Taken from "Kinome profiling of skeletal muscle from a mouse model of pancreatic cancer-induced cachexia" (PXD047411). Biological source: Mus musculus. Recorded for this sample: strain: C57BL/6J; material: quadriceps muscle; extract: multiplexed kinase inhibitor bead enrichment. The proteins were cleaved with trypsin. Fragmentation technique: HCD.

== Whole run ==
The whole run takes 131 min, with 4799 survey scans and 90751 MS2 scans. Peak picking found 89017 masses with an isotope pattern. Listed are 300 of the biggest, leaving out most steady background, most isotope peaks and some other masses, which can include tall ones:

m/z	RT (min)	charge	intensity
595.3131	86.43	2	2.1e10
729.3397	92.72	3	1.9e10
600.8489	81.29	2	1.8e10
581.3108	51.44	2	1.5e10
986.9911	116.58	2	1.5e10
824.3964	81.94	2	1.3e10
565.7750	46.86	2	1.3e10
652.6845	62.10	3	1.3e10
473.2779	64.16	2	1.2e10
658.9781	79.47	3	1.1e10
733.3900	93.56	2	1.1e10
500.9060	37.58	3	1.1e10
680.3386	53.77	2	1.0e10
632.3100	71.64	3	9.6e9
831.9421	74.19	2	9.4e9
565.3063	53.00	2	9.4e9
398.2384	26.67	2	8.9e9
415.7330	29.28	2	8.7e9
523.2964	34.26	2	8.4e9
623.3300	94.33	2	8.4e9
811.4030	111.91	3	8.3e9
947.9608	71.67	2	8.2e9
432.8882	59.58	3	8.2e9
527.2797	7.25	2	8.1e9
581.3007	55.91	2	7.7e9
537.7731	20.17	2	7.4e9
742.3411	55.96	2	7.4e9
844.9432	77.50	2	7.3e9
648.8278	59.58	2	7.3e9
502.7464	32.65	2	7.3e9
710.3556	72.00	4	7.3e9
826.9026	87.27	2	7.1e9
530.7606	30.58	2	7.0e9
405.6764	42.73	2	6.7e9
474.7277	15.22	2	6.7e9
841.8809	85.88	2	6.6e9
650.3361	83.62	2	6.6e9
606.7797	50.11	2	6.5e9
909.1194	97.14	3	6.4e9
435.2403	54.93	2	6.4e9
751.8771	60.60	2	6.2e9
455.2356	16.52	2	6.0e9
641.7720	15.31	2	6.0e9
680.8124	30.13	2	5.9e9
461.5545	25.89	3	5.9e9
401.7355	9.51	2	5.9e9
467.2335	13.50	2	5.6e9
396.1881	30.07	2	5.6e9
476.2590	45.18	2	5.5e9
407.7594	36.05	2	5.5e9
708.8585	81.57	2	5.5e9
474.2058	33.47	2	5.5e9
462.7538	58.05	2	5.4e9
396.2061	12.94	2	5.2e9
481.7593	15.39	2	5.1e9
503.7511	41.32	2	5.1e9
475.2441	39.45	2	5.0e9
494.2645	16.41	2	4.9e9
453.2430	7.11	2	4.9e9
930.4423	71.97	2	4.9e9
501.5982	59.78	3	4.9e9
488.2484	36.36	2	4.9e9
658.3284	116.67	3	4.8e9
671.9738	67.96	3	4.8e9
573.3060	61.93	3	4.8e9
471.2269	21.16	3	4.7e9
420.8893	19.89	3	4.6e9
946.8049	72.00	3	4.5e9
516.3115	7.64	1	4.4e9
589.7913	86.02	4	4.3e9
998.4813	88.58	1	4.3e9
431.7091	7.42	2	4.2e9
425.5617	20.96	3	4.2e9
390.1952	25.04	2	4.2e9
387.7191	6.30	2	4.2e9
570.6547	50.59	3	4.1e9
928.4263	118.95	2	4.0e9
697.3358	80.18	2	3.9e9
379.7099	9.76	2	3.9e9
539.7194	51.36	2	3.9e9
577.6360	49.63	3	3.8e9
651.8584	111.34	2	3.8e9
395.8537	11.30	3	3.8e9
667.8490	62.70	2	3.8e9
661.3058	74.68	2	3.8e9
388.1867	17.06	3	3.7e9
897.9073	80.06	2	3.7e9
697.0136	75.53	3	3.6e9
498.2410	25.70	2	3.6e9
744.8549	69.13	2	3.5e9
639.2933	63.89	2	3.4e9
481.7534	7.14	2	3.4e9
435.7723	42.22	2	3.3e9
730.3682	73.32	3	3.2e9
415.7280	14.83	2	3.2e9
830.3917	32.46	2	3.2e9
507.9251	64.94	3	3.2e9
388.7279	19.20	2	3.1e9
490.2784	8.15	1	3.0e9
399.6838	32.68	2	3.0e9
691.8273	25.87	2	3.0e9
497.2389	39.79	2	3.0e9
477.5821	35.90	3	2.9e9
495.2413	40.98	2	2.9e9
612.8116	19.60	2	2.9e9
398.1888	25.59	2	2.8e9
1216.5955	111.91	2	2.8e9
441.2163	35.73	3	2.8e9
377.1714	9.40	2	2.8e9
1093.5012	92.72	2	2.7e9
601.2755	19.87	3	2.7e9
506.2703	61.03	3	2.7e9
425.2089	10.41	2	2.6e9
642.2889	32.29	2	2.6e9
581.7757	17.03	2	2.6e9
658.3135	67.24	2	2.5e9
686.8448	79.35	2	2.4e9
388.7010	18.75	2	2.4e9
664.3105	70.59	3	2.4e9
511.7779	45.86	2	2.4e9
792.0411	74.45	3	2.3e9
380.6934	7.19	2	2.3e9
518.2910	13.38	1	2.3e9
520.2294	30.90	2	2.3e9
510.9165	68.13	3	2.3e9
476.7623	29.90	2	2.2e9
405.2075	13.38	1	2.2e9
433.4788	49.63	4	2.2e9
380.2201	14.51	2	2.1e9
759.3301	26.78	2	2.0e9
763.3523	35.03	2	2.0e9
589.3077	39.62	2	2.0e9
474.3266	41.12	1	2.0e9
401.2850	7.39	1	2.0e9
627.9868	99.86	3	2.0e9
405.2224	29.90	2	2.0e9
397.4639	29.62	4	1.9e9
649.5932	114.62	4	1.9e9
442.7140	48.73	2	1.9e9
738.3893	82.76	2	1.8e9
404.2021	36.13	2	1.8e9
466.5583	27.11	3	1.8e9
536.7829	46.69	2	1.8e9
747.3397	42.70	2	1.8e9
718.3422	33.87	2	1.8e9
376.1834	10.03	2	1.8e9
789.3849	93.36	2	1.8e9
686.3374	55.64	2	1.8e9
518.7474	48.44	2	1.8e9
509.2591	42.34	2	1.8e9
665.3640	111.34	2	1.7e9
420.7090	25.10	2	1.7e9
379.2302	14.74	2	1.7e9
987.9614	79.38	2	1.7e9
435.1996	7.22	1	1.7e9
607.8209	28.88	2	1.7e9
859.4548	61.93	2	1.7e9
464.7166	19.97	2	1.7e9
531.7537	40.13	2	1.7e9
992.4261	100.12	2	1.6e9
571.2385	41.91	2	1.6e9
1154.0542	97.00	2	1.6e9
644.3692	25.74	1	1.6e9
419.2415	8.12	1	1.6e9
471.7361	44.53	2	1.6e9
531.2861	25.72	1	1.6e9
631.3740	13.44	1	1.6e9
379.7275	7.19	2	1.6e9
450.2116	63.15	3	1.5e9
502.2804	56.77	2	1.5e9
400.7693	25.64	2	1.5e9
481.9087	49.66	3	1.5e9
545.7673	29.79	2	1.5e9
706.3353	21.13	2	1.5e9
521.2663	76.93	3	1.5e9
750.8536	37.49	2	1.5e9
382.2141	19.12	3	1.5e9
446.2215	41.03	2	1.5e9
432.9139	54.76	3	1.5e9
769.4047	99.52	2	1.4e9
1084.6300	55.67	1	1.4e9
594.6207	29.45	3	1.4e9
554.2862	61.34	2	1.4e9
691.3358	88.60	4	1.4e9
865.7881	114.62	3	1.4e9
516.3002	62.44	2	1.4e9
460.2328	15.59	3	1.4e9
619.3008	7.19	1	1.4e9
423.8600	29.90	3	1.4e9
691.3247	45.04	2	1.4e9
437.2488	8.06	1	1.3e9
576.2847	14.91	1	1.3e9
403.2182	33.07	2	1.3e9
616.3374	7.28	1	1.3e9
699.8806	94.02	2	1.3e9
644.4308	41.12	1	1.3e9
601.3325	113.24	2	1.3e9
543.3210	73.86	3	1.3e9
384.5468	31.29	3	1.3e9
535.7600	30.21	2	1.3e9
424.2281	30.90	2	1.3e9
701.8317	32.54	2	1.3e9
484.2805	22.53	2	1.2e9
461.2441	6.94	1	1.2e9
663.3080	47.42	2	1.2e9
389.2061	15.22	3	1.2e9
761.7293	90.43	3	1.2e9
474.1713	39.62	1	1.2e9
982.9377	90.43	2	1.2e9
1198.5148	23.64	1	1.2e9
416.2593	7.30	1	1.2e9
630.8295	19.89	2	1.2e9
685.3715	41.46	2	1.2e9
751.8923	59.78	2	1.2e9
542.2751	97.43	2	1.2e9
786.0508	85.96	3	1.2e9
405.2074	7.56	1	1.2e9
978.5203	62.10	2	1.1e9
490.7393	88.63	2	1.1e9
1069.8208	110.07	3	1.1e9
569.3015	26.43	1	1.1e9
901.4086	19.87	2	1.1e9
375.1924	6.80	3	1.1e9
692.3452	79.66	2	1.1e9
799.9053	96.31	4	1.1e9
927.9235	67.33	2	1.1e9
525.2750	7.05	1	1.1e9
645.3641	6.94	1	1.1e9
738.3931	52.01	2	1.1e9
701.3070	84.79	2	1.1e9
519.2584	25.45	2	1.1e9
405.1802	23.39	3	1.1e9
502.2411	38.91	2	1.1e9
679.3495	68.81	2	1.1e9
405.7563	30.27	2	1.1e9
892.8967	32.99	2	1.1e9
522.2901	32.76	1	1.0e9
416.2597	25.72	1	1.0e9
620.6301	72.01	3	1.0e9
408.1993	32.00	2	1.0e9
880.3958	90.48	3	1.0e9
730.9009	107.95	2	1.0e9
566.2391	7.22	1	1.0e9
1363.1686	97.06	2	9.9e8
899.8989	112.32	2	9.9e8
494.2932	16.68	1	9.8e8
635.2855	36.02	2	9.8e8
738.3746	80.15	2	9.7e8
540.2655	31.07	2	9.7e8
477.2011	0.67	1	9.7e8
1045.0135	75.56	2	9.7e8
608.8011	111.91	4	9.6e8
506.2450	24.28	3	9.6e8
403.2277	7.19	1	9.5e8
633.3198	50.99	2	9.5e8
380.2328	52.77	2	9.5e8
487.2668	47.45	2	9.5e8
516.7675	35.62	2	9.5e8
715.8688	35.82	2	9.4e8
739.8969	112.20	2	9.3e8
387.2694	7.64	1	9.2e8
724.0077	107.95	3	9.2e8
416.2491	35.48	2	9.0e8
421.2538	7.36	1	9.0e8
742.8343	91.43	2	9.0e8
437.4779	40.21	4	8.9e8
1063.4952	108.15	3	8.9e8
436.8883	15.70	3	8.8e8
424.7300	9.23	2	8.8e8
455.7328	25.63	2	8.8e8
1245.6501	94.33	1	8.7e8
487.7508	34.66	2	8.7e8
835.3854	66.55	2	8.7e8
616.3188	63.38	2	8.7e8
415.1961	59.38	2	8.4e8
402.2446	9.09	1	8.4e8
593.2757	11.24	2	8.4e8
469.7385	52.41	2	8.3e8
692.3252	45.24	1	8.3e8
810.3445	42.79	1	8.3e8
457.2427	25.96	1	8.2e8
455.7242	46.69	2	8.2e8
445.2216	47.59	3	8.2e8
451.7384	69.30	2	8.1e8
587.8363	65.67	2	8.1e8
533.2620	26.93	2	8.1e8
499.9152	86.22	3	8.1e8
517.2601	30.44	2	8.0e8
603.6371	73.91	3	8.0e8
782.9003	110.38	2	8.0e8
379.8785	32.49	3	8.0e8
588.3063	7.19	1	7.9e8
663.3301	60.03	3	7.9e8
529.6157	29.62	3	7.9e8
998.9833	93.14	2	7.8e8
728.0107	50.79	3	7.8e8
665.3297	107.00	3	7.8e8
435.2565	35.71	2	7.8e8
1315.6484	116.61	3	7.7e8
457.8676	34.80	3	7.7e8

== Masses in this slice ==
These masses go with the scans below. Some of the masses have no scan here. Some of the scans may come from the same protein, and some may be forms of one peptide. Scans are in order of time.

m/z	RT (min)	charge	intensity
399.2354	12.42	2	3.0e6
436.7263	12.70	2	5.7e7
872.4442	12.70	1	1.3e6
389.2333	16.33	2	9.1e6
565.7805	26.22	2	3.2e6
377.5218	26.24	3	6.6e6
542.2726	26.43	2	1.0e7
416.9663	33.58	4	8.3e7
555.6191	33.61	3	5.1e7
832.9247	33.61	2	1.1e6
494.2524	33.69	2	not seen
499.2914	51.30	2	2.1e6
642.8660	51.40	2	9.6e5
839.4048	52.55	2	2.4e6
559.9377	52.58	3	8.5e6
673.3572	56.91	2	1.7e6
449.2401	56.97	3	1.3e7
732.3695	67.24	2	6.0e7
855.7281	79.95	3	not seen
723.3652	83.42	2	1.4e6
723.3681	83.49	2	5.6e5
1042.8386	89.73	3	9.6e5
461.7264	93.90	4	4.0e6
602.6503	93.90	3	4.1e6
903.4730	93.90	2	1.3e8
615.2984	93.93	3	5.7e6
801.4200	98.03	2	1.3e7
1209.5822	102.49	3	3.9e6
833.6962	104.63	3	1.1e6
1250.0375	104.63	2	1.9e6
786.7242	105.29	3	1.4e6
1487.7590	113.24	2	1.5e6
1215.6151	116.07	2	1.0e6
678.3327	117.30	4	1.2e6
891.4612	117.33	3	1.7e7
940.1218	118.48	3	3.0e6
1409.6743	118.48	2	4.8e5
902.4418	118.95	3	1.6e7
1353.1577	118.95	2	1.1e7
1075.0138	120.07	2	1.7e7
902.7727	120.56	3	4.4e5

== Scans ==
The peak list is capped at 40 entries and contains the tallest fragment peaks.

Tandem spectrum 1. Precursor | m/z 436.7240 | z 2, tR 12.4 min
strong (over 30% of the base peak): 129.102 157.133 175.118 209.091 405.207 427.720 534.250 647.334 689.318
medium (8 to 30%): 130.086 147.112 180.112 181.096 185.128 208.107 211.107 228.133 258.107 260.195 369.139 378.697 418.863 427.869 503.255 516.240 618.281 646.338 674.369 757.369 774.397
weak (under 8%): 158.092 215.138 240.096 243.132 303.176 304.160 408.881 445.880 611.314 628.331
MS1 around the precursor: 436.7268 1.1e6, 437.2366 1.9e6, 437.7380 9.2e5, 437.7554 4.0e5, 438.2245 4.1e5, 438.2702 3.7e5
Proposed peptide: QPIETER, 99%
Ion assignments: 158.09 is y1-NH3, 175.12 is y1, 208.11 is b2-H2O, 209.09 is b2-NH3, 215.14 is IE-CO internal, 243.13 is IE internal, 304.16 is y2, 405.21 is y3, 427.72 is precursor-H2O^2, 516.24 is y4-H2O, 534.25 is y4, 647.33 is y5

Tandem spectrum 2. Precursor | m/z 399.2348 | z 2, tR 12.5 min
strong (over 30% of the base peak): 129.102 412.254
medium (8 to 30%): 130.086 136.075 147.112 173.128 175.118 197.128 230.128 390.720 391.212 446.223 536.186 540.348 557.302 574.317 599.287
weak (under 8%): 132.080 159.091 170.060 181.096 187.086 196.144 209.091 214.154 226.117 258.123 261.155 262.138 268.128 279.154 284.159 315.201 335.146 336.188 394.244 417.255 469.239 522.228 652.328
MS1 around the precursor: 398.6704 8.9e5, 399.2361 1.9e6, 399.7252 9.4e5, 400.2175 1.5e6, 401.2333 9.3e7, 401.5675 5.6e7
Proposed peptide: AWKPPAK, 98%
Ion assignments: 129.10 is y1-H2O, 130.09 is y1-NH3, 147.11 is y1, 159.09 is imm W, 230.13 is a2, 258.12 is b2, 315.20 is y3, 390.72 is precursor-NH3^2, 394.24 is y4-H2O, 412.25 is y4, 540.35 is y5

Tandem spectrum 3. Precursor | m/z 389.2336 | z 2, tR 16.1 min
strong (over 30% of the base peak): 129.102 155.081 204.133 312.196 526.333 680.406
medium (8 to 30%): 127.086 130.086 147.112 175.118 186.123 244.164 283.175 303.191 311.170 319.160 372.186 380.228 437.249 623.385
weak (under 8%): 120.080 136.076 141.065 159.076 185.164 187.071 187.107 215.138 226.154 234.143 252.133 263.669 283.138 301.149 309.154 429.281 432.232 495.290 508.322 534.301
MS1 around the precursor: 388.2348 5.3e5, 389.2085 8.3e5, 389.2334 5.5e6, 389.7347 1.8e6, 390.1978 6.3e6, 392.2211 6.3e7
Proposed peptide: PGPPGKPK, 99%
Ion assignments: 127.09 is a2, 129.10 is y1-H2O, 130.09 is y1-NH3, 147.11 is y1, 155.08 is b2, 186.12 is GK internal, 226.15 is y2-H2O, 244.16 is y2, 252.13 is b3, 263.67 is y5^2, 283.18 is PGK internal, 309.15 is GPPG internal, 312.20 is y6^2, 380.23 is precursor-H2O^2, 429.28 is y4, 526.33 is y5, 534.30 is b6, 623.39 is y6, 680.41 is y7

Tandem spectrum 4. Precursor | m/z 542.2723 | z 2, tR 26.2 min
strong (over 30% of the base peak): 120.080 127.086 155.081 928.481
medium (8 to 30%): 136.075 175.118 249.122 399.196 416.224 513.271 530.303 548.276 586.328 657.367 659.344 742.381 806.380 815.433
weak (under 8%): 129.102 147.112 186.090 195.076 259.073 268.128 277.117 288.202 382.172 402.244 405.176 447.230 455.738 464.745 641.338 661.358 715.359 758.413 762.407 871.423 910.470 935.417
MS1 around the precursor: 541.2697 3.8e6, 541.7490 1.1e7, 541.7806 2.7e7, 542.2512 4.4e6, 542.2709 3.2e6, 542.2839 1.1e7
Proposed peptide: GTYTITASNR, 90%
Ion assignments: 136.08 is imm Y, 175.12 is y1, 405.18 is b4-H2O, 447.23 is y4, 548.28 is y5, 661.36 is y6, 762.41 is y7
Looks chimeric with: FEM[+15.9949]EQNLR (2+, m/z 541.75): 277.12 is b2, 288.20 is y2, 402.24 is y3, 530.30 is y4, 659.34 is y5, 806.38 is y6, 935.42 is y7

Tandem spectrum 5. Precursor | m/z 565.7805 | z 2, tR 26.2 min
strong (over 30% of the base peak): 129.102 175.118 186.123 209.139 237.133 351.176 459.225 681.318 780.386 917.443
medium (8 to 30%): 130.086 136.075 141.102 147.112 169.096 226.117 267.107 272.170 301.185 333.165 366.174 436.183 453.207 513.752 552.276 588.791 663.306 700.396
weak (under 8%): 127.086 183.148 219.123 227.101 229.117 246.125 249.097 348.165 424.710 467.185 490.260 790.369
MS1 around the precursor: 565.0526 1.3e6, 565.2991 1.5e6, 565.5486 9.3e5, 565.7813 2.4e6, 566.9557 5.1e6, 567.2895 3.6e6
Proposed peptide: NVHVEVYDR, 99%
Ion assignments: 136.08 is imm Y, 175.12 is y1, 186.12 is a2, 209.14 is VH-CO internal, 229.12 is VE internal, 237.13 is VH internal, 333.17 is b3-H2O, 348.17 is HVE-H2O internal, 351.18 is b3, 366.17 is HVE internal, 436.18 is y3-NH3, 453.21 is y3, 459.23 is y7^2, 552.28 is y4, 663.31 is y5-H2O, 681.32 is y5, 780.39 is y6, 917.44 is y7

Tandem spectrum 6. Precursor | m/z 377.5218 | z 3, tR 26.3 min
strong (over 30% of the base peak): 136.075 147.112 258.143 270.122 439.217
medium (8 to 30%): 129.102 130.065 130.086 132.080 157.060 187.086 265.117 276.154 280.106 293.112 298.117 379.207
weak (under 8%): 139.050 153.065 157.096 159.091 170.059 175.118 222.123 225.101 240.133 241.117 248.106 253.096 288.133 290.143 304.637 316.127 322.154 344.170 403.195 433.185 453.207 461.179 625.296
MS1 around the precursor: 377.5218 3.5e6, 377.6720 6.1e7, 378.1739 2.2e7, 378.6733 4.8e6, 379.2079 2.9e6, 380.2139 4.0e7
Proposed peptide: unidentified

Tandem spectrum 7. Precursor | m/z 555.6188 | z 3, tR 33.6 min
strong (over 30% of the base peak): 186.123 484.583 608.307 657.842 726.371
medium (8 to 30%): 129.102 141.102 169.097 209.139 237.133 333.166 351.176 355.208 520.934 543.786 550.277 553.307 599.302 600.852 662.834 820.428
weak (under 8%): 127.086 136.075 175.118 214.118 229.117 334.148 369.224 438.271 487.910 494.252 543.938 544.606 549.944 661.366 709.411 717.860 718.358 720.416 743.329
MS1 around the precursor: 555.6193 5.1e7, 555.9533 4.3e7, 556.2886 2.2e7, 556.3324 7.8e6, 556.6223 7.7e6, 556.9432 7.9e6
Compared with scan 5, this peptide measures about 534.29 Da heavier. The peaks in common include that scan's b3 and y1. Shifted by that mass, divided by the ion's charge: scan 5's y7^2 to 726.37 (y12^2 here).
Proposed peptide: NVHVEVYDRPSPPR, 99%
Ion assignments: 136.08 is imm Y, 175.12 is y1, 186.12 is a2, 209.14 is VH-CO internal, 214.12 is b2, 229.12 is VE internal, 237.13 is VH internal, 333.17 is b3-H2O, 334.15 is b3-NH3, 351.18 is b3, 355.21 is y6^2, 369.22 is y3, 484.58 is y12^3, 494.25 is y8^2, 543.79 is y9^2, 549.94 is precursor-NH3^3, 550.28 is precursor-NH3^3 13C, 553.31 is y5, 599.30 is y10-H2O^2, 608.31 is y10^2, 657.84 is y11^2, 709.41 is y6, 717.86 is y12-NH3^2, 718.36 is y12-NH3^2 13C, 726.37 is y12^2

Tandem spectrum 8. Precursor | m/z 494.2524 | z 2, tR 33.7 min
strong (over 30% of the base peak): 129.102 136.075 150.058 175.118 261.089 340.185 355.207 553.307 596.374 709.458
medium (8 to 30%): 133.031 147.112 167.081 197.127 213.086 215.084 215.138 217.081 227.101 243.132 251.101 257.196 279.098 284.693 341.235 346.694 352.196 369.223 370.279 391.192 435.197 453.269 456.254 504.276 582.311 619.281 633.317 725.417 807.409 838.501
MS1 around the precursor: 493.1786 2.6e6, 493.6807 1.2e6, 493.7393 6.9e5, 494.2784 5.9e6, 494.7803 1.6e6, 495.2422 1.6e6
Against scan 7, this peptide measures about 677.34 Da lighter. Shared peaks include scan 7's y1, y3, y5 and y6^2.
Proposed peptide: YDRPSPPR, 99%
Ion assignments: 136.08 is imm Y, 175.12 is y1, 251.10 is a2, 261.09 is b2-H2O, 279.10 is b2, 346.69 is y6-NH3^2, 352.20 is y3-NH3, 355.21 is y6^2, 369.22 is y3, 435.20 is b3, 456.25 is y4, 553.31 is y5, 619.28 is b5, 807.41 is y7-NH3

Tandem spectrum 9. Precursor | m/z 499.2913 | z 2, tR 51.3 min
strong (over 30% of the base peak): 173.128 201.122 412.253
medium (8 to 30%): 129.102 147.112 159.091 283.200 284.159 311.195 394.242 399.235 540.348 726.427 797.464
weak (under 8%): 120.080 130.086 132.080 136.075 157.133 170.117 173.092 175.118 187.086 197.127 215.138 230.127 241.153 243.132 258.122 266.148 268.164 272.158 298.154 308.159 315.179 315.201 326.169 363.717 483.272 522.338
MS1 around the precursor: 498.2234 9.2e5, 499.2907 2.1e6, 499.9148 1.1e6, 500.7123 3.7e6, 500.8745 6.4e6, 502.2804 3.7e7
Against scan 2, the neutral mass is about 200.11 Da heavier. Recurring here: scan 2's y1, y3, y4 and y5.
Proposed peptide: SLAWKPPAK, 99%
Ion assignments: 129.10 is y1-H2O, 130.09 is y1-NH3, 147.11 is y1, 159.09 is imm W, 173.13 is a2, 201.12 is b2, 230.13 is AW-CO internal, 258.12 is AW internal, 266.15 is PPA internal, 272.16 is b3, 315.18 is WK internal, 315.20 is y3, 363.72 is y6^2, 394.24 is y4-H2O, 399.24 is y7^2, 412.25 is y4, 483.27 is AWKP internal, 540.35 is y5, 726.43 is y6, 797.46 is y7

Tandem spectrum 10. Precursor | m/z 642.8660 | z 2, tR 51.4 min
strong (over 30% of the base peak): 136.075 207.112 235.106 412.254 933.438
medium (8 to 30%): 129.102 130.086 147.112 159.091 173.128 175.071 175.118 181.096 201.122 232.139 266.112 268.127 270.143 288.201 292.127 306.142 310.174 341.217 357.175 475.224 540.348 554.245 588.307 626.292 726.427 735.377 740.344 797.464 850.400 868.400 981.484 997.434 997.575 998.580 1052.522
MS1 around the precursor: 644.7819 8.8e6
Relative to scan 9, this peptide measures about 287.15 Da heavier. The peaks in common include that scan's y1, y4, y5, y6 and y7.
Proposed peptide: SSISLAWKPPAK, 99%
Ion assignments: 129.10 is y1-H2O, 130.09 is y1-NH3, 147.11 is y1, 159.09 is imm W, 175.07 is b2, 201.12 is y2-NH3, 270.14 is b3-H2O, 357.18 is b4-H2O, 412.25 is y4, 540.35 is y5, 726.43 is y6, 797.46 is y7, 997.58 is y9, 998.58 is y9 13C

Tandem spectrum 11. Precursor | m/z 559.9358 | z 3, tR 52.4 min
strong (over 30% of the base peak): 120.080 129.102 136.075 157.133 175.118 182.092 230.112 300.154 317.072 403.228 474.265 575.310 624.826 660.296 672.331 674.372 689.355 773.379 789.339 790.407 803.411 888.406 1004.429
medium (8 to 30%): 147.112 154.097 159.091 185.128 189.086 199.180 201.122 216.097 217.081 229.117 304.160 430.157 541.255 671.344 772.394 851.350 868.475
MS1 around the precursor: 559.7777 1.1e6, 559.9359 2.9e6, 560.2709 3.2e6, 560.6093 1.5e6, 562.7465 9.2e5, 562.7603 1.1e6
Proposed peptide: KSEWEEVTNTAVER, 99%
Ion assignments: 159.09 is imm W, 175.12 is y1, 189.09 is SE-CO internal, 201.12 is VT internal, 216.10 is TN internal, 217.08 is SE internal, 229.12 is EV internal, 300.15 is AVE internal, 304.16 is y2, 403.23 is y3, 474.27 is y4, 575.31 is y5, 660.30 is b5, 671.34 is y6-H2O, 672.33 is y6-NH3, 689.36 is y6, 772.39 is y7-H2O, 773.38 is y7-NH3, 789.34 is b6, 790.41 is y7, 888.41 is b7

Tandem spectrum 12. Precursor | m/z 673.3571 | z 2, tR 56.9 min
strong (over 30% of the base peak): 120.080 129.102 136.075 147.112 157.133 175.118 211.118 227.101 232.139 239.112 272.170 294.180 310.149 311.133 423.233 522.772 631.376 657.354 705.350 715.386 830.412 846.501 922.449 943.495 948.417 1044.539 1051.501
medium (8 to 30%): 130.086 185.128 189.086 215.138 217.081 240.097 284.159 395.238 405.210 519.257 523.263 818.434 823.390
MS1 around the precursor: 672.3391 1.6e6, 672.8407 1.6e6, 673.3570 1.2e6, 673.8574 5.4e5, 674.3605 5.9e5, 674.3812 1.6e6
Proposed peptide: STITLDWKEPR, 99%
Ion assignments: 175.12 is y1, 189.09 is b2, 272.17 is y2, 284.16 is b3-H2O, 522.77 is y8^2, 715.39 is y5, 830.41 is y6, 943.50 is y7, 1044.54 is y8

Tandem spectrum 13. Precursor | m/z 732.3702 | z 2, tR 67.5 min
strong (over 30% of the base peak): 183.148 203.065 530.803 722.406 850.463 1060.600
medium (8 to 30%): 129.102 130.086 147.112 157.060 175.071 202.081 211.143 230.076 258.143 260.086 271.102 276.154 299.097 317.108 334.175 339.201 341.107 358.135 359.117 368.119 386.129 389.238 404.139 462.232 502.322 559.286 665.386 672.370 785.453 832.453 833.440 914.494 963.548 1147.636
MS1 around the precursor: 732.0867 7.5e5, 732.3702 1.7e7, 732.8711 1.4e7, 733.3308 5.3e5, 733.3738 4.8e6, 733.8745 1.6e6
Proposed peptide: SDGGSPIQGYIIEK, 99%
Ion assignments: 129.10 is y1-H2O, 130.09 is y1-NH3, 147.11 is y1, 175.07 is a2, 183.15 is PI-CO internal, 202.08 is GGS internal, 203.07 is b2, 211.14 is PI internal, 230.08 is DGG internal, 258.14 is y2-H2O, 260.09 is b3, 276.15 is y2, 299.10 is b4-H2O, 317.11 is b4, 334.18 is GYI internal, 339.20 is PIQ internal, 386.13 is b5-H2O, 389.24 is y3, 404.14 is b5, 462.23 is IQGY internal, 502.32 is y4, 530.80 is y9^2, 559.29 is PIQGY internal, 665.39 is y5, 672.37 is PIQGYI internal, 722.41 is y6, 832.45 is y7-H2O, 833.44 is y7-NH3, 850.46 is y7, 963.55 is y8, 1060.60 is y9, 1147.64 is y10

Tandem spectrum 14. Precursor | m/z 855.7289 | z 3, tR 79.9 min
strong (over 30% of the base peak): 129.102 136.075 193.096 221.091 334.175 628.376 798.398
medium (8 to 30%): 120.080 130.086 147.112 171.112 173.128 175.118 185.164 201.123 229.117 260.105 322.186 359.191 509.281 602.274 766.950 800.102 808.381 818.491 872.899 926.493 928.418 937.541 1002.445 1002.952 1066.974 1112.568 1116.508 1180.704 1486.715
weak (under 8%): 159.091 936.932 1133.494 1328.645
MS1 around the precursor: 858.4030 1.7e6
Proposed peptide: GYIVEMQEEGTTDWKPVNEPDK, 99%
Ion assignments: 129.10 is y1-H2O, 130.09 is y1-NH3, 136.08 is imm Y, 147.11 is y1, 159.09 is imm W, 193.10 is a2, 201.12 is VE-CO internal, 221.09 is b2, 229.12 is VE internal, 260.11 is MQ internal, 334.18 is b3, 359.19 is y3, 602.27 is y5, 798.40 is y7, 808.38 is y14^2, 872.90 is y15^2, 926.49 is y8, 928.42 is y16-NH3^2, 936.93 is y16^2, 1002.45 is y17^2, 1002.95 is y17^2 13C, 1066.97 is y18^2, 1112.57 is y9, 1116.51 is y19^2, 1328.65 is y11, 1486.72 is y13

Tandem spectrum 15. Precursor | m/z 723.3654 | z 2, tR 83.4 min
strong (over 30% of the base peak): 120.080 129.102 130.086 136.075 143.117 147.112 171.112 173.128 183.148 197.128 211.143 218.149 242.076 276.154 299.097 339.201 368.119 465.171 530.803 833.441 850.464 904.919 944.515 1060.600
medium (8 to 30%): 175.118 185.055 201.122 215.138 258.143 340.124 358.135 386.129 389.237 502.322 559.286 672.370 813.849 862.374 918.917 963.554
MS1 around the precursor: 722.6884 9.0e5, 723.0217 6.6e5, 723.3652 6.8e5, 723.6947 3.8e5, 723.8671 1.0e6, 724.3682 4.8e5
Relative to scan 13, the neutral mass is about 18.01 Da lighter. Shared peaks include scan 13's y1, y2, y3, y4, y7, y8, y9 and y9^2. Shifted by that mass: that scan's b2 to 185.06, b3 to 242.08, b4 to 299.10, b5 to 386.13.
Proposed peptide: SD[-18.0106]GGSPIQGYIIEK, 60% / S[-18.0106]DGGSPIQGYIIEK, 25%
The site of the modification is ambiguous.
Ion assignments for the first candidate: 129.10 is y1-H2O, 130.09 is y1-NH3, 136.08 is imm Y, 147.11 is y1, 183.15 is PI-CO internal, 185.06 is b2, 211.14 is PI internal, 242.08 is b3, 258.14 is y2-H2O, 276.15 is y2, 299.10 is b4, 339.20 is PIQ internal, 358.14 is a5, 368.12 is b5-H2O, 386.13 is b5, 389.24 is y3, 465.17 is b6-H2O, 502.32 is y4, 530.80 is y9^2, 559.29 is PIQGY internal, 672.37 is PIQGYI internal, 833.44 is y7-NH3, 850.46 is y7, 963.55 is y8, 1060.60 is y9

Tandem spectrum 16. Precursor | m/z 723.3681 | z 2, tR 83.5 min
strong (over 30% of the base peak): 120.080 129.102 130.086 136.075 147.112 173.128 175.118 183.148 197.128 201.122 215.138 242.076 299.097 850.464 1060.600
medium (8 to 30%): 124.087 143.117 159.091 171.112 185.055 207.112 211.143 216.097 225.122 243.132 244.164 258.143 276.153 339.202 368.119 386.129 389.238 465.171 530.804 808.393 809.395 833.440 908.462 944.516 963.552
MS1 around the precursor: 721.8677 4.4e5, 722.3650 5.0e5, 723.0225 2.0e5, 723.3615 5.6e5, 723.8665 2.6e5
Compared with scan 13, the neutral mass is about 18.00 Da lighter. The peaks in common include that scan's y1, y2, y3, y7, y8, y9 and y9^2. Moved by the same mass: that scan's b2 to 185.06, b3 to 242.08, b4 to 299.10, b5 to 386.13.
Proposed peptide: SD[-18.0106]GGSPIQGYIIEK, 60% / S[-18.0106]DGGSPIQGYIIEK, 25%
The site of the modification is ambiguous.
Ion assignments for the first candidate: 129.10 is y1-H2O, 130.09 is y1-NH3, 136.08 is imm Y, 147.11 is y1, 183.15 is PI-CO internal, 185.06 is b2, 211.14 is PI internal, 215.14 is IE-CO internal, 225.12 is IE-H2O internal, 242.08 is b3, 243.13 is IE internal, 258.14 is y2-H2O, 276.15 is y2, 299.10 is b4, 339.20 is PIQ internal, 368.12 is b5-H2O, 386.13 is b5, 389.24 is y3, 465.17 is b6-H2O, 530.80 is y9^2, 833.44 is y7-NH3, 850.46 is y7, 963.55 is y8, 1060.60 is y9

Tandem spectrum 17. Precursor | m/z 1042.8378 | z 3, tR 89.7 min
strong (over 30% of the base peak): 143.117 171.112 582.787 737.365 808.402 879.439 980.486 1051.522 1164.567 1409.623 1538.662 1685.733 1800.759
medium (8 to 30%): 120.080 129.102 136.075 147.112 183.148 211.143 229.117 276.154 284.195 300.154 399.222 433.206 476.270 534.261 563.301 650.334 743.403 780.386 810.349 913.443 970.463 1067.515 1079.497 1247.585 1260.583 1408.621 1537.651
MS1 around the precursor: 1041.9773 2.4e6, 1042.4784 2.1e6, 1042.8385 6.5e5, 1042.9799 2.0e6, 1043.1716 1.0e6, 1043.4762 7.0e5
Proposed peptide: AAGIGPPSEPSDPAVAGDPIYPPGPPSC[+57.0215]PEVK, 90%
Ion assignments: 129.10 is y1-H2O, 136.08 is imm Y, 147.11 is y1, 534.26 is y10^2, 582.79 is y11^2, 780.39 is b9, 913.44 is y8, 970.46 is y9, 1067.52 is y10, 1079.50 is b12, 1164.57 is y11, 1247.59 is b14

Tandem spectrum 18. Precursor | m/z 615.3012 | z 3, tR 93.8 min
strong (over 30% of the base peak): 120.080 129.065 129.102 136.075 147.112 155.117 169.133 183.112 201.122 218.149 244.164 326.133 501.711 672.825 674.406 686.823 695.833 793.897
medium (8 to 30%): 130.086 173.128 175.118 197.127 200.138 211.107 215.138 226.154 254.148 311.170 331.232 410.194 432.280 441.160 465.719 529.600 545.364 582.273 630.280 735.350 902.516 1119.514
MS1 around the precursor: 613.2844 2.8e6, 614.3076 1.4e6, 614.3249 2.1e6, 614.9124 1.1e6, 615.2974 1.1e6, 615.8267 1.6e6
Proposed peptide: AGEPVNIPADVTGLPMPK and a calcium ion in place of two protons (+37.947 Da), position not fixed by the fragments, 40% / another sequence or form, 60%
Ion assignments: 129.07 is b2, 129.10 is y1-H2O, 130.09 is y1-NH3, 147.11 is y1, 226.15 is y2-H2O, 244.16 is y2, 311.17 is PVN internal, 529.60 is y15^3, 582.27 is y11^2, 695.83 is y13^2, 793.90 is y15^2

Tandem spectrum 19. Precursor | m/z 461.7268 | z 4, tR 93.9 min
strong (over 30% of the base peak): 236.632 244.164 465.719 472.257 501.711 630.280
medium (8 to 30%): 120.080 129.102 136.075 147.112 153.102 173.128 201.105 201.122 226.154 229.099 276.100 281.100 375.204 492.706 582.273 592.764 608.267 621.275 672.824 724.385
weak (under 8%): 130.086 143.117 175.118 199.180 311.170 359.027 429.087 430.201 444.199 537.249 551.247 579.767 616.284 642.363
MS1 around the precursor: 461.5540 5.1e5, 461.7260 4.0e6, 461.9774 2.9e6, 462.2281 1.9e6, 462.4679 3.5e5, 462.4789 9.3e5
Proposed peptide: AGEPVNIPADVTGLPMPK + a calcium ion in place of two protons (+37.947 Da) (site open), 40% / another sequence or form, 60%
Ion assignments: 129.10 is y1-H2O, 130.09 is y1-NH3, 147.11 is y1, 226.15 is y2-H2O, 236.63 is y4^2, 244.16 is y2, 311.17 is PVN internal, 375.20 is y3, 472.26 is y4, 551.25 is b6-NH3, 582.27 is y11^2, 642.36 is y6

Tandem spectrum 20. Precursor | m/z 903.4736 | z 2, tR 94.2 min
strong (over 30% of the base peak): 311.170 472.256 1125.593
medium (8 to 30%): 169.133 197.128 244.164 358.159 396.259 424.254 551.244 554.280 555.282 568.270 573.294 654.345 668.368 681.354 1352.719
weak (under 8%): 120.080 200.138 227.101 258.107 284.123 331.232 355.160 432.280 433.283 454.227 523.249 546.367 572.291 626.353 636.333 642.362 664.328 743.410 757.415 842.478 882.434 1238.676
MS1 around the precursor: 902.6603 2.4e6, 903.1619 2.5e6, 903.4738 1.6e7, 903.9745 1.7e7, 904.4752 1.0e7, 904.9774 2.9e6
Proposed peptide: AGEPVNIPADVTGLPMPK, 99%
Ion assignments: 169.13 is PV-CO internal, 197.13 is PV internal, 227.10 is EP internal, 244.16 is y2, 258.11 is b3, 284.12 is GEP internal, 311.17 is PVN internal, 355.16 is b4, 424.25 is PVNI internal, 454.23 is b5, 472.26 is y4, 551.24 is b6-NH3, 568.27 is b6, 642.36 is y6, 664.33 is b7-NH3, 681.35 is b7, 743.41 is y7, 842.48 is y8, 1125.59 is y11, 1238.68 is y12, 1352.72 is y13

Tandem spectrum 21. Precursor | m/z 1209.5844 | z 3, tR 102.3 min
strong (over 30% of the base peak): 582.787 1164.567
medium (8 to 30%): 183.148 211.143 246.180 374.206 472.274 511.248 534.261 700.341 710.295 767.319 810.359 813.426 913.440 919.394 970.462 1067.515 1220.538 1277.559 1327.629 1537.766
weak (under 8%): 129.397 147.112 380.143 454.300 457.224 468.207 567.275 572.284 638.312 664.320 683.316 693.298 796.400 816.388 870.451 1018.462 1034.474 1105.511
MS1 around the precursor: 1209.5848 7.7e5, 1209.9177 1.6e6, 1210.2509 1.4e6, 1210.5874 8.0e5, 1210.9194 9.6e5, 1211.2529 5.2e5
Against scan 17, the neutral mass is about 500.24 Da heavier. Recurring here: scan 17's y1, y8, y9, y10, y10^2, y11 and y11^2.
Proposed peptide: AMAINAAGIGPPSEPSDPAVAGDPIYPPGPPSC[+57.0215]PEVK, 90%
Ion assignments: 147.11 is y1, 183.15 is PI-CO internal, 211.14 is PI internal, 246.18 is y2, 374.21 is PIY internal, 457.22 is y8^2, 468.21 is PSDPA internal, 472.27 is y4, 511.25 is PAVAGD internal, 534.26 is y10^2, 567.28 is PSDPAV internal, 572.28 is b6, 582.79 is y11^2, 664.32 is y12^2, 683.32 is b8-NH3, 700.34 is b8, 796.40 is b9-NH3, 813.43 is b9, 816.39 is y7, 870.45 is b10, 913.44 is y8, 970.46 is y9, 1067.52 is y10, 1164.57 is y11, 1327.63 is y12, 1537.77 is y14

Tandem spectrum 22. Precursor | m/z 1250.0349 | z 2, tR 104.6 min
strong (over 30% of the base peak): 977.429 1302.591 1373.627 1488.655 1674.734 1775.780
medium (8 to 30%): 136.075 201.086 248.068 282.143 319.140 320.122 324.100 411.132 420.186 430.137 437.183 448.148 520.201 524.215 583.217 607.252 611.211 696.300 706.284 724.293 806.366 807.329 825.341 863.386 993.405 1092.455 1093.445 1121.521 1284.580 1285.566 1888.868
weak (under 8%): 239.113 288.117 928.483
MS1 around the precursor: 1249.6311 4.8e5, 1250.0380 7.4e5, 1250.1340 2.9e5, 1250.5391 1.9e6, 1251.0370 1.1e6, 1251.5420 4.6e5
Proposed peptide: AESC[+57.0215]YLTWDAPLDNGGSEITHY, 99%
Ion assignments: 136.08 is imm Y, 201.09 is b2, 239.11 is TH internal, 248.07 is SC[+57.0215] internal, 288.12 is b3, 319.14 is y2, 324.10 is C[+57.0215]Y internal, 411.13 is SC[+57.0215]Y internal, 420.19 is y3, 430.14 is b4-H2O, 437.18 is C[+57.0215]YL internal, 448.15 is b4, 524.22 is SC[+57.0215]YL internal, 583.22 is a5, 611.21 is b5, 696.30 is a6, 706.28 is b6-H2O, 724.29 is b6, 806.37 is y7, 807.33 is b7-H2O, 825.34 is b7, 863.39 is y8, 977.43 is y9, 993.41 is b8-H2O, 1092.46 is y10, 1284.58 is y12-H2O, 1285.57 is y12-NH3, 1302.59 is y12, 1373.63 is y13, 1488.66 is y14, 1674.73 is y15, 1775.78 is y16, 1888.87 is y17

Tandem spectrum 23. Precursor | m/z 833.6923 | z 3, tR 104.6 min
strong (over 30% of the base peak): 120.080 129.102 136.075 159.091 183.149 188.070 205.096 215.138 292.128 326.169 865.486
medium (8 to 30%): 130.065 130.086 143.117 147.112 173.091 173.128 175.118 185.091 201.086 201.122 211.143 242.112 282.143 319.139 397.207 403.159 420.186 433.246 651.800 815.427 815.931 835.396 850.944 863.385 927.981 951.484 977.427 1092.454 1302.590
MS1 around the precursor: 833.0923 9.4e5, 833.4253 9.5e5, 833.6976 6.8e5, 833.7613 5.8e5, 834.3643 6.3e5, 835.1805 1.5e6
The same neutral mass as scan 22, at another charge and at about the same time. Recurring here: scan 22's b2, y2, y3, y8, y9, y10 and y12.
Proposed peptide: AESC[+57.0215]YLTWDAPLDNGGSEITHY, 90%
Ion assignments: 136.08 is imm Y, 159.09 is imm W, 173.09 is a2, 201.09 is b2, 319.14 is y2, 326.17 is PLD internal, 397.21 is DAPL internal, 403.16 is TWD internal, 420.19 is y3, 651.80 is y12^2, 863.39 is y8, 977.43 is y9, 1092.45 is y10, 1302.59 is y12

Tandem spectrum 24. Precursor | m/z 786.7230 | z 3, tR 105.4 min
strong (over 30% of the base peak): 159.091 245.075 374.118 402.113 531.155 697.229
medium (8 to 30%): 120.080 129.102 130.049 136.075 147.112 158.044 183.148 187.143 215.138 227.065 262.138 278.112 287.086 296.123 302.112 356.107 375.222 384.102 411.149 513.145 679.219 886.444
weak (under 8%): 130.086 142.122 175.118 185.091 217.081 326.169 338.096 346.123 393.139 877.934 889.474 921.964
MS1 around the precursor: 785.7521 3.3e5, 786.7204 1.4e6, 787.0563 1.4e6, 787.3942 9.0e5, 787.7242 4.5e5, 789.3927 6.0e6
Proposed peptide: LTWDAPLDNGGSEITHYIIDK, 90%
Ion assignments: 129.10 is y1-H2O, 130.09 is y1-NH3, 136.08 is imm Y, 147.11 is y1, 159.09 is imm W, 187.14 is a2, 215.14 is b2, 262.14 is y2, 326.17 is PLD internal, 375.22 is y3, 877.93 is y16-NH3^2, 886.44 is y16^2, 889.47 is y7, 921.96 is y17^2

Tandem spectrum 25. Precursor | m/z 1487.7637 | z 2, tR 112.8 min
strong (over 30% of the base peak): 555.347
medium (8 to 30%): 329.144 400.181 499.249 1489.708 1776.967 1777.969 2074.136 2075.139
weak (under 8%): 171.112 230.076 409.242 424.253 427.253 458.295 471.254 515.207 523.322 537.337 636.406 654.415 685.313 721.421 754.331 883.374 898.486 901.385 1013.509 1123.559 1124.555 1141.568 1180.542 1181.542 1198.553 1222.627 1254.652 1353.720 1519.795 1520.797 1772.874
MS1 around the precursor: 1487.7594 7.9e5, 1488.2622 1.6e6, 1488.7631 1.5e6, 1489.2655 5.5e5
Proposed peptide: AVNDVGESEPSLPLNVVIQDDEVPPTIK, 99%
Ion assignments: 171.11 is b2, 230.08 is ND internal, 329.14 is VND internal, 400.18 is b4, 409.24 is PPTI internal, 424.25 is PLNV internal, 458.30 is y4, 471.25 is a5, 499.25 is b5, 523.32 is PLNVV internal, 537.34 is y5-H2O, 555.35 is y5, 636.41 is y6-H2O, 654.42 is y6, 685.31 is b7, 754.33 is b8-H2O, 883.37 is b9-H2O, 898.49 is y8, 901.39 is b9, 1013.51 is y9, 1123.56 is y10-H2O, 1124.56 is y10-H2O 13C, 1141.57 is y10, 1180.54 is b12-H2O, 1181.54 is b12-H2O 13C, 1198.55 is b12, 1254.65 is y11, 1353.72 is y12, 1776.97 is y16, 1777.97 is y16 13C, 2074.14 is y19, 2075.14 is y19 13C

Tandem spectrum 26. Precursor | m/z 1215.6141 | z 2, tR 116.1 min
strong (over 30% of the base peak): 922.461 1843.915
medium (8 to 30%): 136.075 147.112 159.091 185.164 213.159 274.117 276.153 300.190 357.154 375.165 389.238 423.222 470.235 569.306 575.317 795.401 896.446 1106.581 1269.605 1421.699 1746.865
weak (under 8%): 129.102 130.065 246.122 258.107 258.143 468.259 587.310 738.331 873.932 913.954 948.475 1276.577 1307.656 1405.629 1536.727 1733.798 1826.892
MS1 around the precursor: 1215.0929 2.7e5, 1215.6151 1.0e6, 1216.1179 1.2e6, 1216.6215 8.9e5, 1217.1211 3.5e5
Proposed peptide: LVSWTPPLDNGGSPITGYWLEK, 99%
Ion assignments: 129.10 is y1-H2O, 136.08 is imm Y, 147.11 is y1, 159.09 is imm W, 185.16 is a2, 213.16 is b2, 246.12 is SW-CO internal, 258.14 is y2-H2O, 274.12 is SW internal, 276.15 is y2, 300.19 is b3, 357.15 is SWT-H2O internal, 375.17 is SWT internal, 389.24 is y3, 423.22 is PPLD internal, 468.26 is b4-H2O, 569.31 is b5-H2O, 575.32 is y4, 587.31 is b5, 795.40 is y6, 873.93 is y16^2, 896.45 is y7, 913.95 is y17-NH3^2, 922.46 is y17^2, 1106.58 is y9, 1307.66 is y12, 1421.70 is b14, 1536.73 is y14, 1746.87 is y16, 1826.89 is y17-NH3, 1843.92 is y17

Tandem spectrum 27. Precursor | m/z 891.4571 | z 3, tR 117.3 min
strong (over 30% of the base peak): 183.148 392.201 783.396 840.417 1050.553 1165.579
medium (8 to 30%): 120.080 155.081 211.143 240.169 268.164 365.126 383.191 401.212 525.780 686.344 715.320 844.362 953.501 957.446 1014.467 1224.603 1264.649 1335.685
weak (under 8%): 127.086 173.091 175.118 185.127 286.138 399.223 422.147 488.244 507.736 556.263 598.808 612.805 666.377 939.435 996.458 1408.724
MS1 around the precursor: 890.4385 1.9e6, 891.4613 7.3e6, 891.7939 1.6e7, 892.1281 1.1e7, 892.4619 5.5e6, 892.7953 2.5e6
Proposed peptide: FGC[+57.0215]GPPVEIGPILAVDPLGPPTSPER, 99%
Ion assignments: 120.08 is imm F, 127.09 is GP-CO internal, 155.08 is GP internal, 175.12 is y1, 183.15 is PI-CO internal, 185.13 is LA internal, 211.14 is PI internal, 268.16 is IGP internal, 286.14 is AVD internal, 365.13 is b3, 383.19 is AVDP internal, 392.20 is y7^2, 399.22 is VEIG internal, 401.21 is y3, 422.15 is b4, 488.24 is y4, 525.78 is y10^2, 686.34 is y6, 715.32 is b7, 783.40 is y7, 840.42 is y8, 844.36 is b8, 939.44 is b9-H2O, 953.50 is y9, 957.45 is b9, 996.46 is b10-H2O, 1014.47 is b10, 1050.55 is y10, 1165.58 is y11, 1224.60 is b12, 1264.65 is y12, 1335.69 is y13, 1408.72 is b14

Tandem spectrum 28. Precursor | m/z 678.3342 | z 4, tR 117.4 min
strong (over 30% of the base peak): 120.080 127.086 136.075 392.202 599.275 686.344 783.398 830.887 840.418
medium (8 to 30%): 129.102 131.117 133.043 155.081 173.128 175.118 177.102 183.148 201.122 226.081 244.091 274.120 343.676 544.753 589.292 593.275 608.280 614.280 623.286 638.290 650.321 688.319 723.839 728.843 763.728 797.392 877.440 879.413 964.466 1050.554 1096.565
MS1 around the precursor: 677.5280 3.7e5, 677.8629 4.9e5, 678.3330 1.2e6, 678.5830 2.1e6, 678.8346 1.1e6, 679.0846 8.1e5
Proposed peptide: FGC[+57.0215]GPPVEIGPILAVDPLGPPTSPER plus a calcium ion in place of two protons (+37.947 Da), site not determined, 40% / another sequence or form, 60%
Ion assignments: 120.08 is imm F, 127.09 is GP-CO internal, 133.04 is imm C(cam), 155.08 is GP internal, 175.12 is y1, 177.10 is a2, 343.68 is y6^2, 392.20 is y7^2, 589.29 is y5, 686.34 is y6, 783.40 is y7, 840.42 is y8, 877.44 is y17^2, 1050.55 is y10, 1096.57 is y21^2

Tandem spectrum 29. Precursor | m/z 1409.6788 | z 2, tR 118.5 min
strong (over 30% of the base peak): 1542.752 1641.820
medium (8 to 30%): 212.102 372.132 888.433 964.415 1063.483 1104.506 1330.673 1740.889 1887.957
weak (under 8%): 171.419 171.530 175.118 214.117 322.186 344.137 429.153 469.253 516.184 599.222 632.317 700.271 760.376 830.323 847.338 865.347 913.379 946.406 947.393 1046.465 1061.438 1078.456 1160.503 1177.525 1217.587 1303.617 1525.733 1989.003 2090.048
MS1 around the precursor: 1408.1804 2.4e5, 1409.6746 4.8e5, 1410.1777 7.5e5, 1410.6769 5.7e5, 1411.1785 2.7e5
Proposed peptide: VNPNC[+57.0215]GSTTFVVPDLISEQQYFFR, 99%
Ion assignments: 175.12 is y1, 212.10 is NP internal, 214.12 is b2, 322.19 is y2, 372.13 is PNC[+57.0215] internal, 429.15 is PNC[+57.0215]G internal, 469.25 is y3, 516.18 is PNC[+57.0215]GS internal, 632.32 is y4, 760.38 is y5, 888.43 is y6, 913.38 is b9-H2O, 1061.44 is b10-NH3, 1078.46 is b10, 1104.51 is y8, 1160.50 is b11-NH3, 1177.53 is b11, 1217.59 is y9, 1330.67 is y10, 1525.73 is y12-NH3, 1542.75 is y12, 1641.82 is y13, 1740.89 is y14, 1887.96 is y15, 1989.00 is y16, 2090.05 is y17

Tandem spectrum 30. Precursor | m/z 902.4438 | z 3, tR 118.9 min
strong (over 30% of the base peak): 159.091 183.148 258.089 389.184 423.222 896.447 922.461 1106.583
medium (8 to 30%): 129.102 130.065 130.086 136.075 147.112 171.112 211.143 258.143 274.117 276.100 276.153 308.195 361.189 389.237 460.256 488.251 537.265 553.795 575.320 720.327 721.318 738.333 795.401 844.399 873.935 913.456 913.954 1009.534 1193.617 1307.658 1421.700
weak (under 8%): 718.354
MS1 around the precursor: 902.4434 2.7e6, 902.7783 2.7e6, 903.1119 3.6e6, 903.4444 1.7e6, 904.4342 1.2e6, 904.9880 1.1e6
Against scan 26, the neutral mass is about 275.10 Da heavier. The peaks in common include that scan's y3, y4, y6, y7, y9, y12, y16^2 and y17^2. Moved by the same mass: scan 26's b2 to 488.25 (b5 here).
Proposed peptide: GSMLVSWTPPLDNGGSPITGYWLEK, 99%
Ion assignments: 129.10 is y1-H2O, 130.09 is y1-NH3, 136.08 is imm Y, 147.11 is y1, 159.09 is imm W, 183.15 is PL-CO internal, 211.14 is PL internal, 258.09 is b3-H2O, 258.14 is y2-H2O, 274.12 is SW internal, 276.10 is b3, 276.15 is y2, 308.20 is PPL internal, 361.19 is a4, 389.18 is b4, 389.24 is y3, 423.22 is PPLD internal, 460.26 is a5, 488.25 is b5, 537.27 is PPLDN internal, 553.80 is y9^2, 575.32 is y4, 718.35 is PITGYW internal, 795.40 is y6, 844.40 is b8-H2O, 873.94 is y16^2, 896.45 is y7, 913.46 is y17-H2O^2, 913.95 is y17-NH3^2, 922.46 is y17^2, 1009.53 is y8, 1106.58 is y9, 1193.62 is y10, 1307.66 is y12, 1421.70 is y13

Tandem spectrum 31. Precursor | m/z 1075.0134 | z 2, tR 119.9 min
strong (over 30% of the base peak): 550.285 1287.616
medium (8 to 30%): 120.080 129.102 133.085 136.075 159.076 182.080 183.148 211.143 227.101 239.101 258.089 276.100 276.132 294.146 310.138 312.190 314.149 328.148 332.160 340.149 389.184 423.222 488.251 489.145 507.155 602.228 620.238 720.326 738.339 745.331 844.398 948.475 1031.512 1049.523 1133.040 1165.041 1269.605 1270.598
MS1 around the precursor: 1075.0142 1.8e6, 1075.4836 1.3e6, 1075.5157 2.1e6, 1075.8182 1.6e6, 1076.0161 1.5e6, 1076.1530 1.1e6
Against scan 30, this peptide measures about 556.30 Da lighter. The peaks in common include that scan's b3, b4 and b5. Moved by the same mass: that scan's y6 to 239.10 (y2 here), y7 to 340.15 (y3 here), y9 to 550.29 (y5 here).
Proposed peptide: GSMLVSWTPPLDNGGSPITGY, 90%
Ion assignments: 136.08 is imm Y, 159.08 is TG internal, 182.08 is y1, 183.15 is PL-CO internal, 211.14 is PL internal, 239.10 is y2, 258.09 is b3-H2O, 276.10 is b3, 312.19 is PIT internal, 332.16 is SML internal, 340.15 is y3, 389.18 is b4, 423.22 is PPLD internal, 488.25 is b5, 550.29 is y5, 844.40 is b8-H2O, 1269.61 is y13-H2O, 1270.60 is y13-NH3, 1287.62 is y13

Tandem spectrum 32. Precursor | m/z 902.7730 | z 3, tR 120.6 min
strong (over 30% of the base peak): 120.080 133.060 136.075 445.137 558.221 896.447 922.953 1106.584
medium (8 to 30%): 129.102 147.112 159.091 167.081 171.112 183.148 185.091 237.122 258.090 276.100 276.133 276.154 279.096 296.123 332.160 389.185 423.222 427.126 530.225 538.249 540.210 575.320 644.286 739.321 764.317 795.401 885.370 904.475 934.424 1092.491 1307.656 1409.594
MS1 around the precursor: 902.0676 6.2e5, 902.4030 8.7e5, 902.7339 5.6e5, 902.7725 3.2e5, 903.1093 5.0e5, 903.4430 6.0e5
Against scan 30, the neutral mass is about 0.99 Da heavier. The peaks in common include that scan's b4, y1, y2, y4, y6, y7, y9 and y12. Moved by the same mass, divided by the ion's charge: that scan's y17^2 to 922.95.
Proposed peptide: GSMLVSWTPPLDN[+0.9840]GGSPITGYWLEK, 80% / another sequence or form, 20%
Ion assignments: 129.10 is y1-H2O, 136.08 is imm Y, 147.11 is y1, 159.09 is imm W, 258.09 is b3-H2O, 276.10 is b3, 276.15 is y2, 332.16 is SML internal, 389.19 is b4, 423.22 is PPLD internal, 538.25 is PPLDN[+0.9840] internal, 575.32 is y4, 795.40 is y6, 896.45 is y7, 922.95 is y17^2, 1106.58 is y9, 1307.66 is y12

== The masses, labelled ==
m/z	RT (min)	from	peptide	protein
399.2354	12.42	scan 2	AWKPPAK	Ttn
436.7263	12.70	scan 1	QPIETER	Ttn
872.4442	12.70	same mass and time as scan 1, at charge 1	QPIETER	Ttn
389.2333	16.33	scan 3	PGPPGKPK	Ttn
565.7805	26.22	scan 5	NVHVEVYDR	Ttn
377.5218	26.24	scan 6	unknown	-
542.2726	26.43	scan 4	GTYTITASNR	Ttn
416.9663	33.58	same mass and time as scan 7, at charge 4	NVHVEVYDRPSPPR	Ttn
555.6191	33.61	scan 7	NVHVEVYDRPSPPR	Ttn
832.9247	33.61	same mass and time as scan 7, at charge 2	NVHVEVYDRPSPPR	Ttn
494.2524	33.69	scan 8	YDRPSPPR	Ttn
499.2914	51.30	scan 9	SLAWKPPAK	Ttn
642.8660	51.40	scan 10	SSISLAWKPPAK	Ttn
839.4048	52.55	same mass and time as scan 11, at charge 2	KSEWEEVTNTAVER	Ttn
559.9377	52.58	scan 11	KSEWEEVTNTAVER	Ttn
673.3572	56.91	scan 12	STITLDWKEPR	Ttn
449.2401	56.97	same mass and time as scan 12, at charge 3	STITLDWKEPR	Ttn
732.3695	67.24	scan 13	SDGGSPIQGYIIEK	Ttn
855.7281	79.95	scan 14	GYIVEMQEEGTTDWKPVNEPDK	Ttn
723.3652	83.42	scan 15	SD[-18.0106]GGSPIQGYIIEK (site uncertain)	Ttn
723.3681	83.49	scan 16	SD[-18.0106]GGSPIQGYIIEK (site uncertain)	Ttn
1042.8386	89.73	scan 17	AAGIGPPSEPSDPAVAGDPIYPPGPPSC[+57.0215]PEVK	Ttn
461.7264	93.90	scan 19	AGEPVNIPADVTGLPMPK, carrying a calcium ion in place of two protons (+37.947 Da) at an undetermined site (only a guess)	Ttn, if the peptide is right
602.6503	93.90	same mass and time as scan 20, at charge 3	AGEPVNIPADVTGLPMPK	Ttn
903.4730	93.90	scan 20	AGEPVNIPADVTGLPMPK	Ttn
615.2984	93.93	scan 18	AGEPVNIPADVTGLPMPK + a calcium ion in place of two protons (+37.947 Da) (site open) (only a guess)	Ttn, if the peptide is right
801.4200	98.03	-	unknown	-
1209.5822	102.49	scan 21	AMAINAAGIGPPSEPSDPAVAGDPIYPPGPPSC[+57.0215]PEVK	Ttn
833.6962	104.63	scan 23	AESC[+57.0215]YLTWDAPLDNGGSEITHY	Ttn
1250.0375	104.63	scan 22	AESC[+57.0215]YLTWDAPLDNGGSEITHY	Ttn
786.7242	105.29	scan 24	LTWDAPLDNGGSEITHYIIDK	Ttn
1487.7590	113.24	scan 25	AVNDVGESEPSLPLNVVIQDDEVPPTIK	Ttn
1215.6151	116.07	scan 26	LVSWTPPLDNGGSPITGYWLEK	Ttn
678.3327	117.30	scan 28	FGC[+57.0215]GPPVEIGPILAVDPLGPPTSPER + a calcium ion in place of two protons (+37.947 Da) (site open) (only a guess)	Ttn, if the peptide is right
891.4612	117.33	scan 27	FGC[+57.0215]GPPVEIGPILAVDPLGPPTSPER	Ttn
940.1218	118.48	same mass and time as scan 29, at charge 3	VNPNC[+57.0215]GSTTFVVPDLISEQQYFFR	Ttn
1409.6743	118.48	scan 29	VNPNC[+57.0215]GSTTFVVPDLISEQQYFFR	Ttn
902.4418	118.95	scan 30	GSMLVSWTPPLDNGGSPITGYWLEK	Ttn
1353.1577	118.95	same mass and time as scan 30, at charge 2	GSMLVSWTPPLDNGGSPITGYWLEK	Ttn
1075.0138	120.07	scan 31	GSMLVSWTPPLDNGGSPITGY	Ttn
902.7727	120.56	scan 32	GSMLVSWTPPLDN[+0.9840]GGSPITGYWLEK (uncertain)	Ttn, if the peptide is right

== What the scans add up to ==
- Scans 1, 2, 3, 4, 5, 7, 8, 9, 10, 11, 12, 13, 14, 15, 16, 17, 20, 21, 22, 23, 24, 25, 26, 27, 29, 30 and 31: 24 peptides of Titin (Ttn, A2ASS6). These scans cover residues 17034-17040, 17064-17089, 17098-17122, 17160-17187, 17201-17218, 17262-17271, 17278-17291, 17300-17325, 17332-17345, 17388-17395, 17402-17426, 17467-17503, 17508-17519, 17527-17548 and 17750-17773 of its 35213 residues. Scans 18, 19, 28 and 32 may belong here too.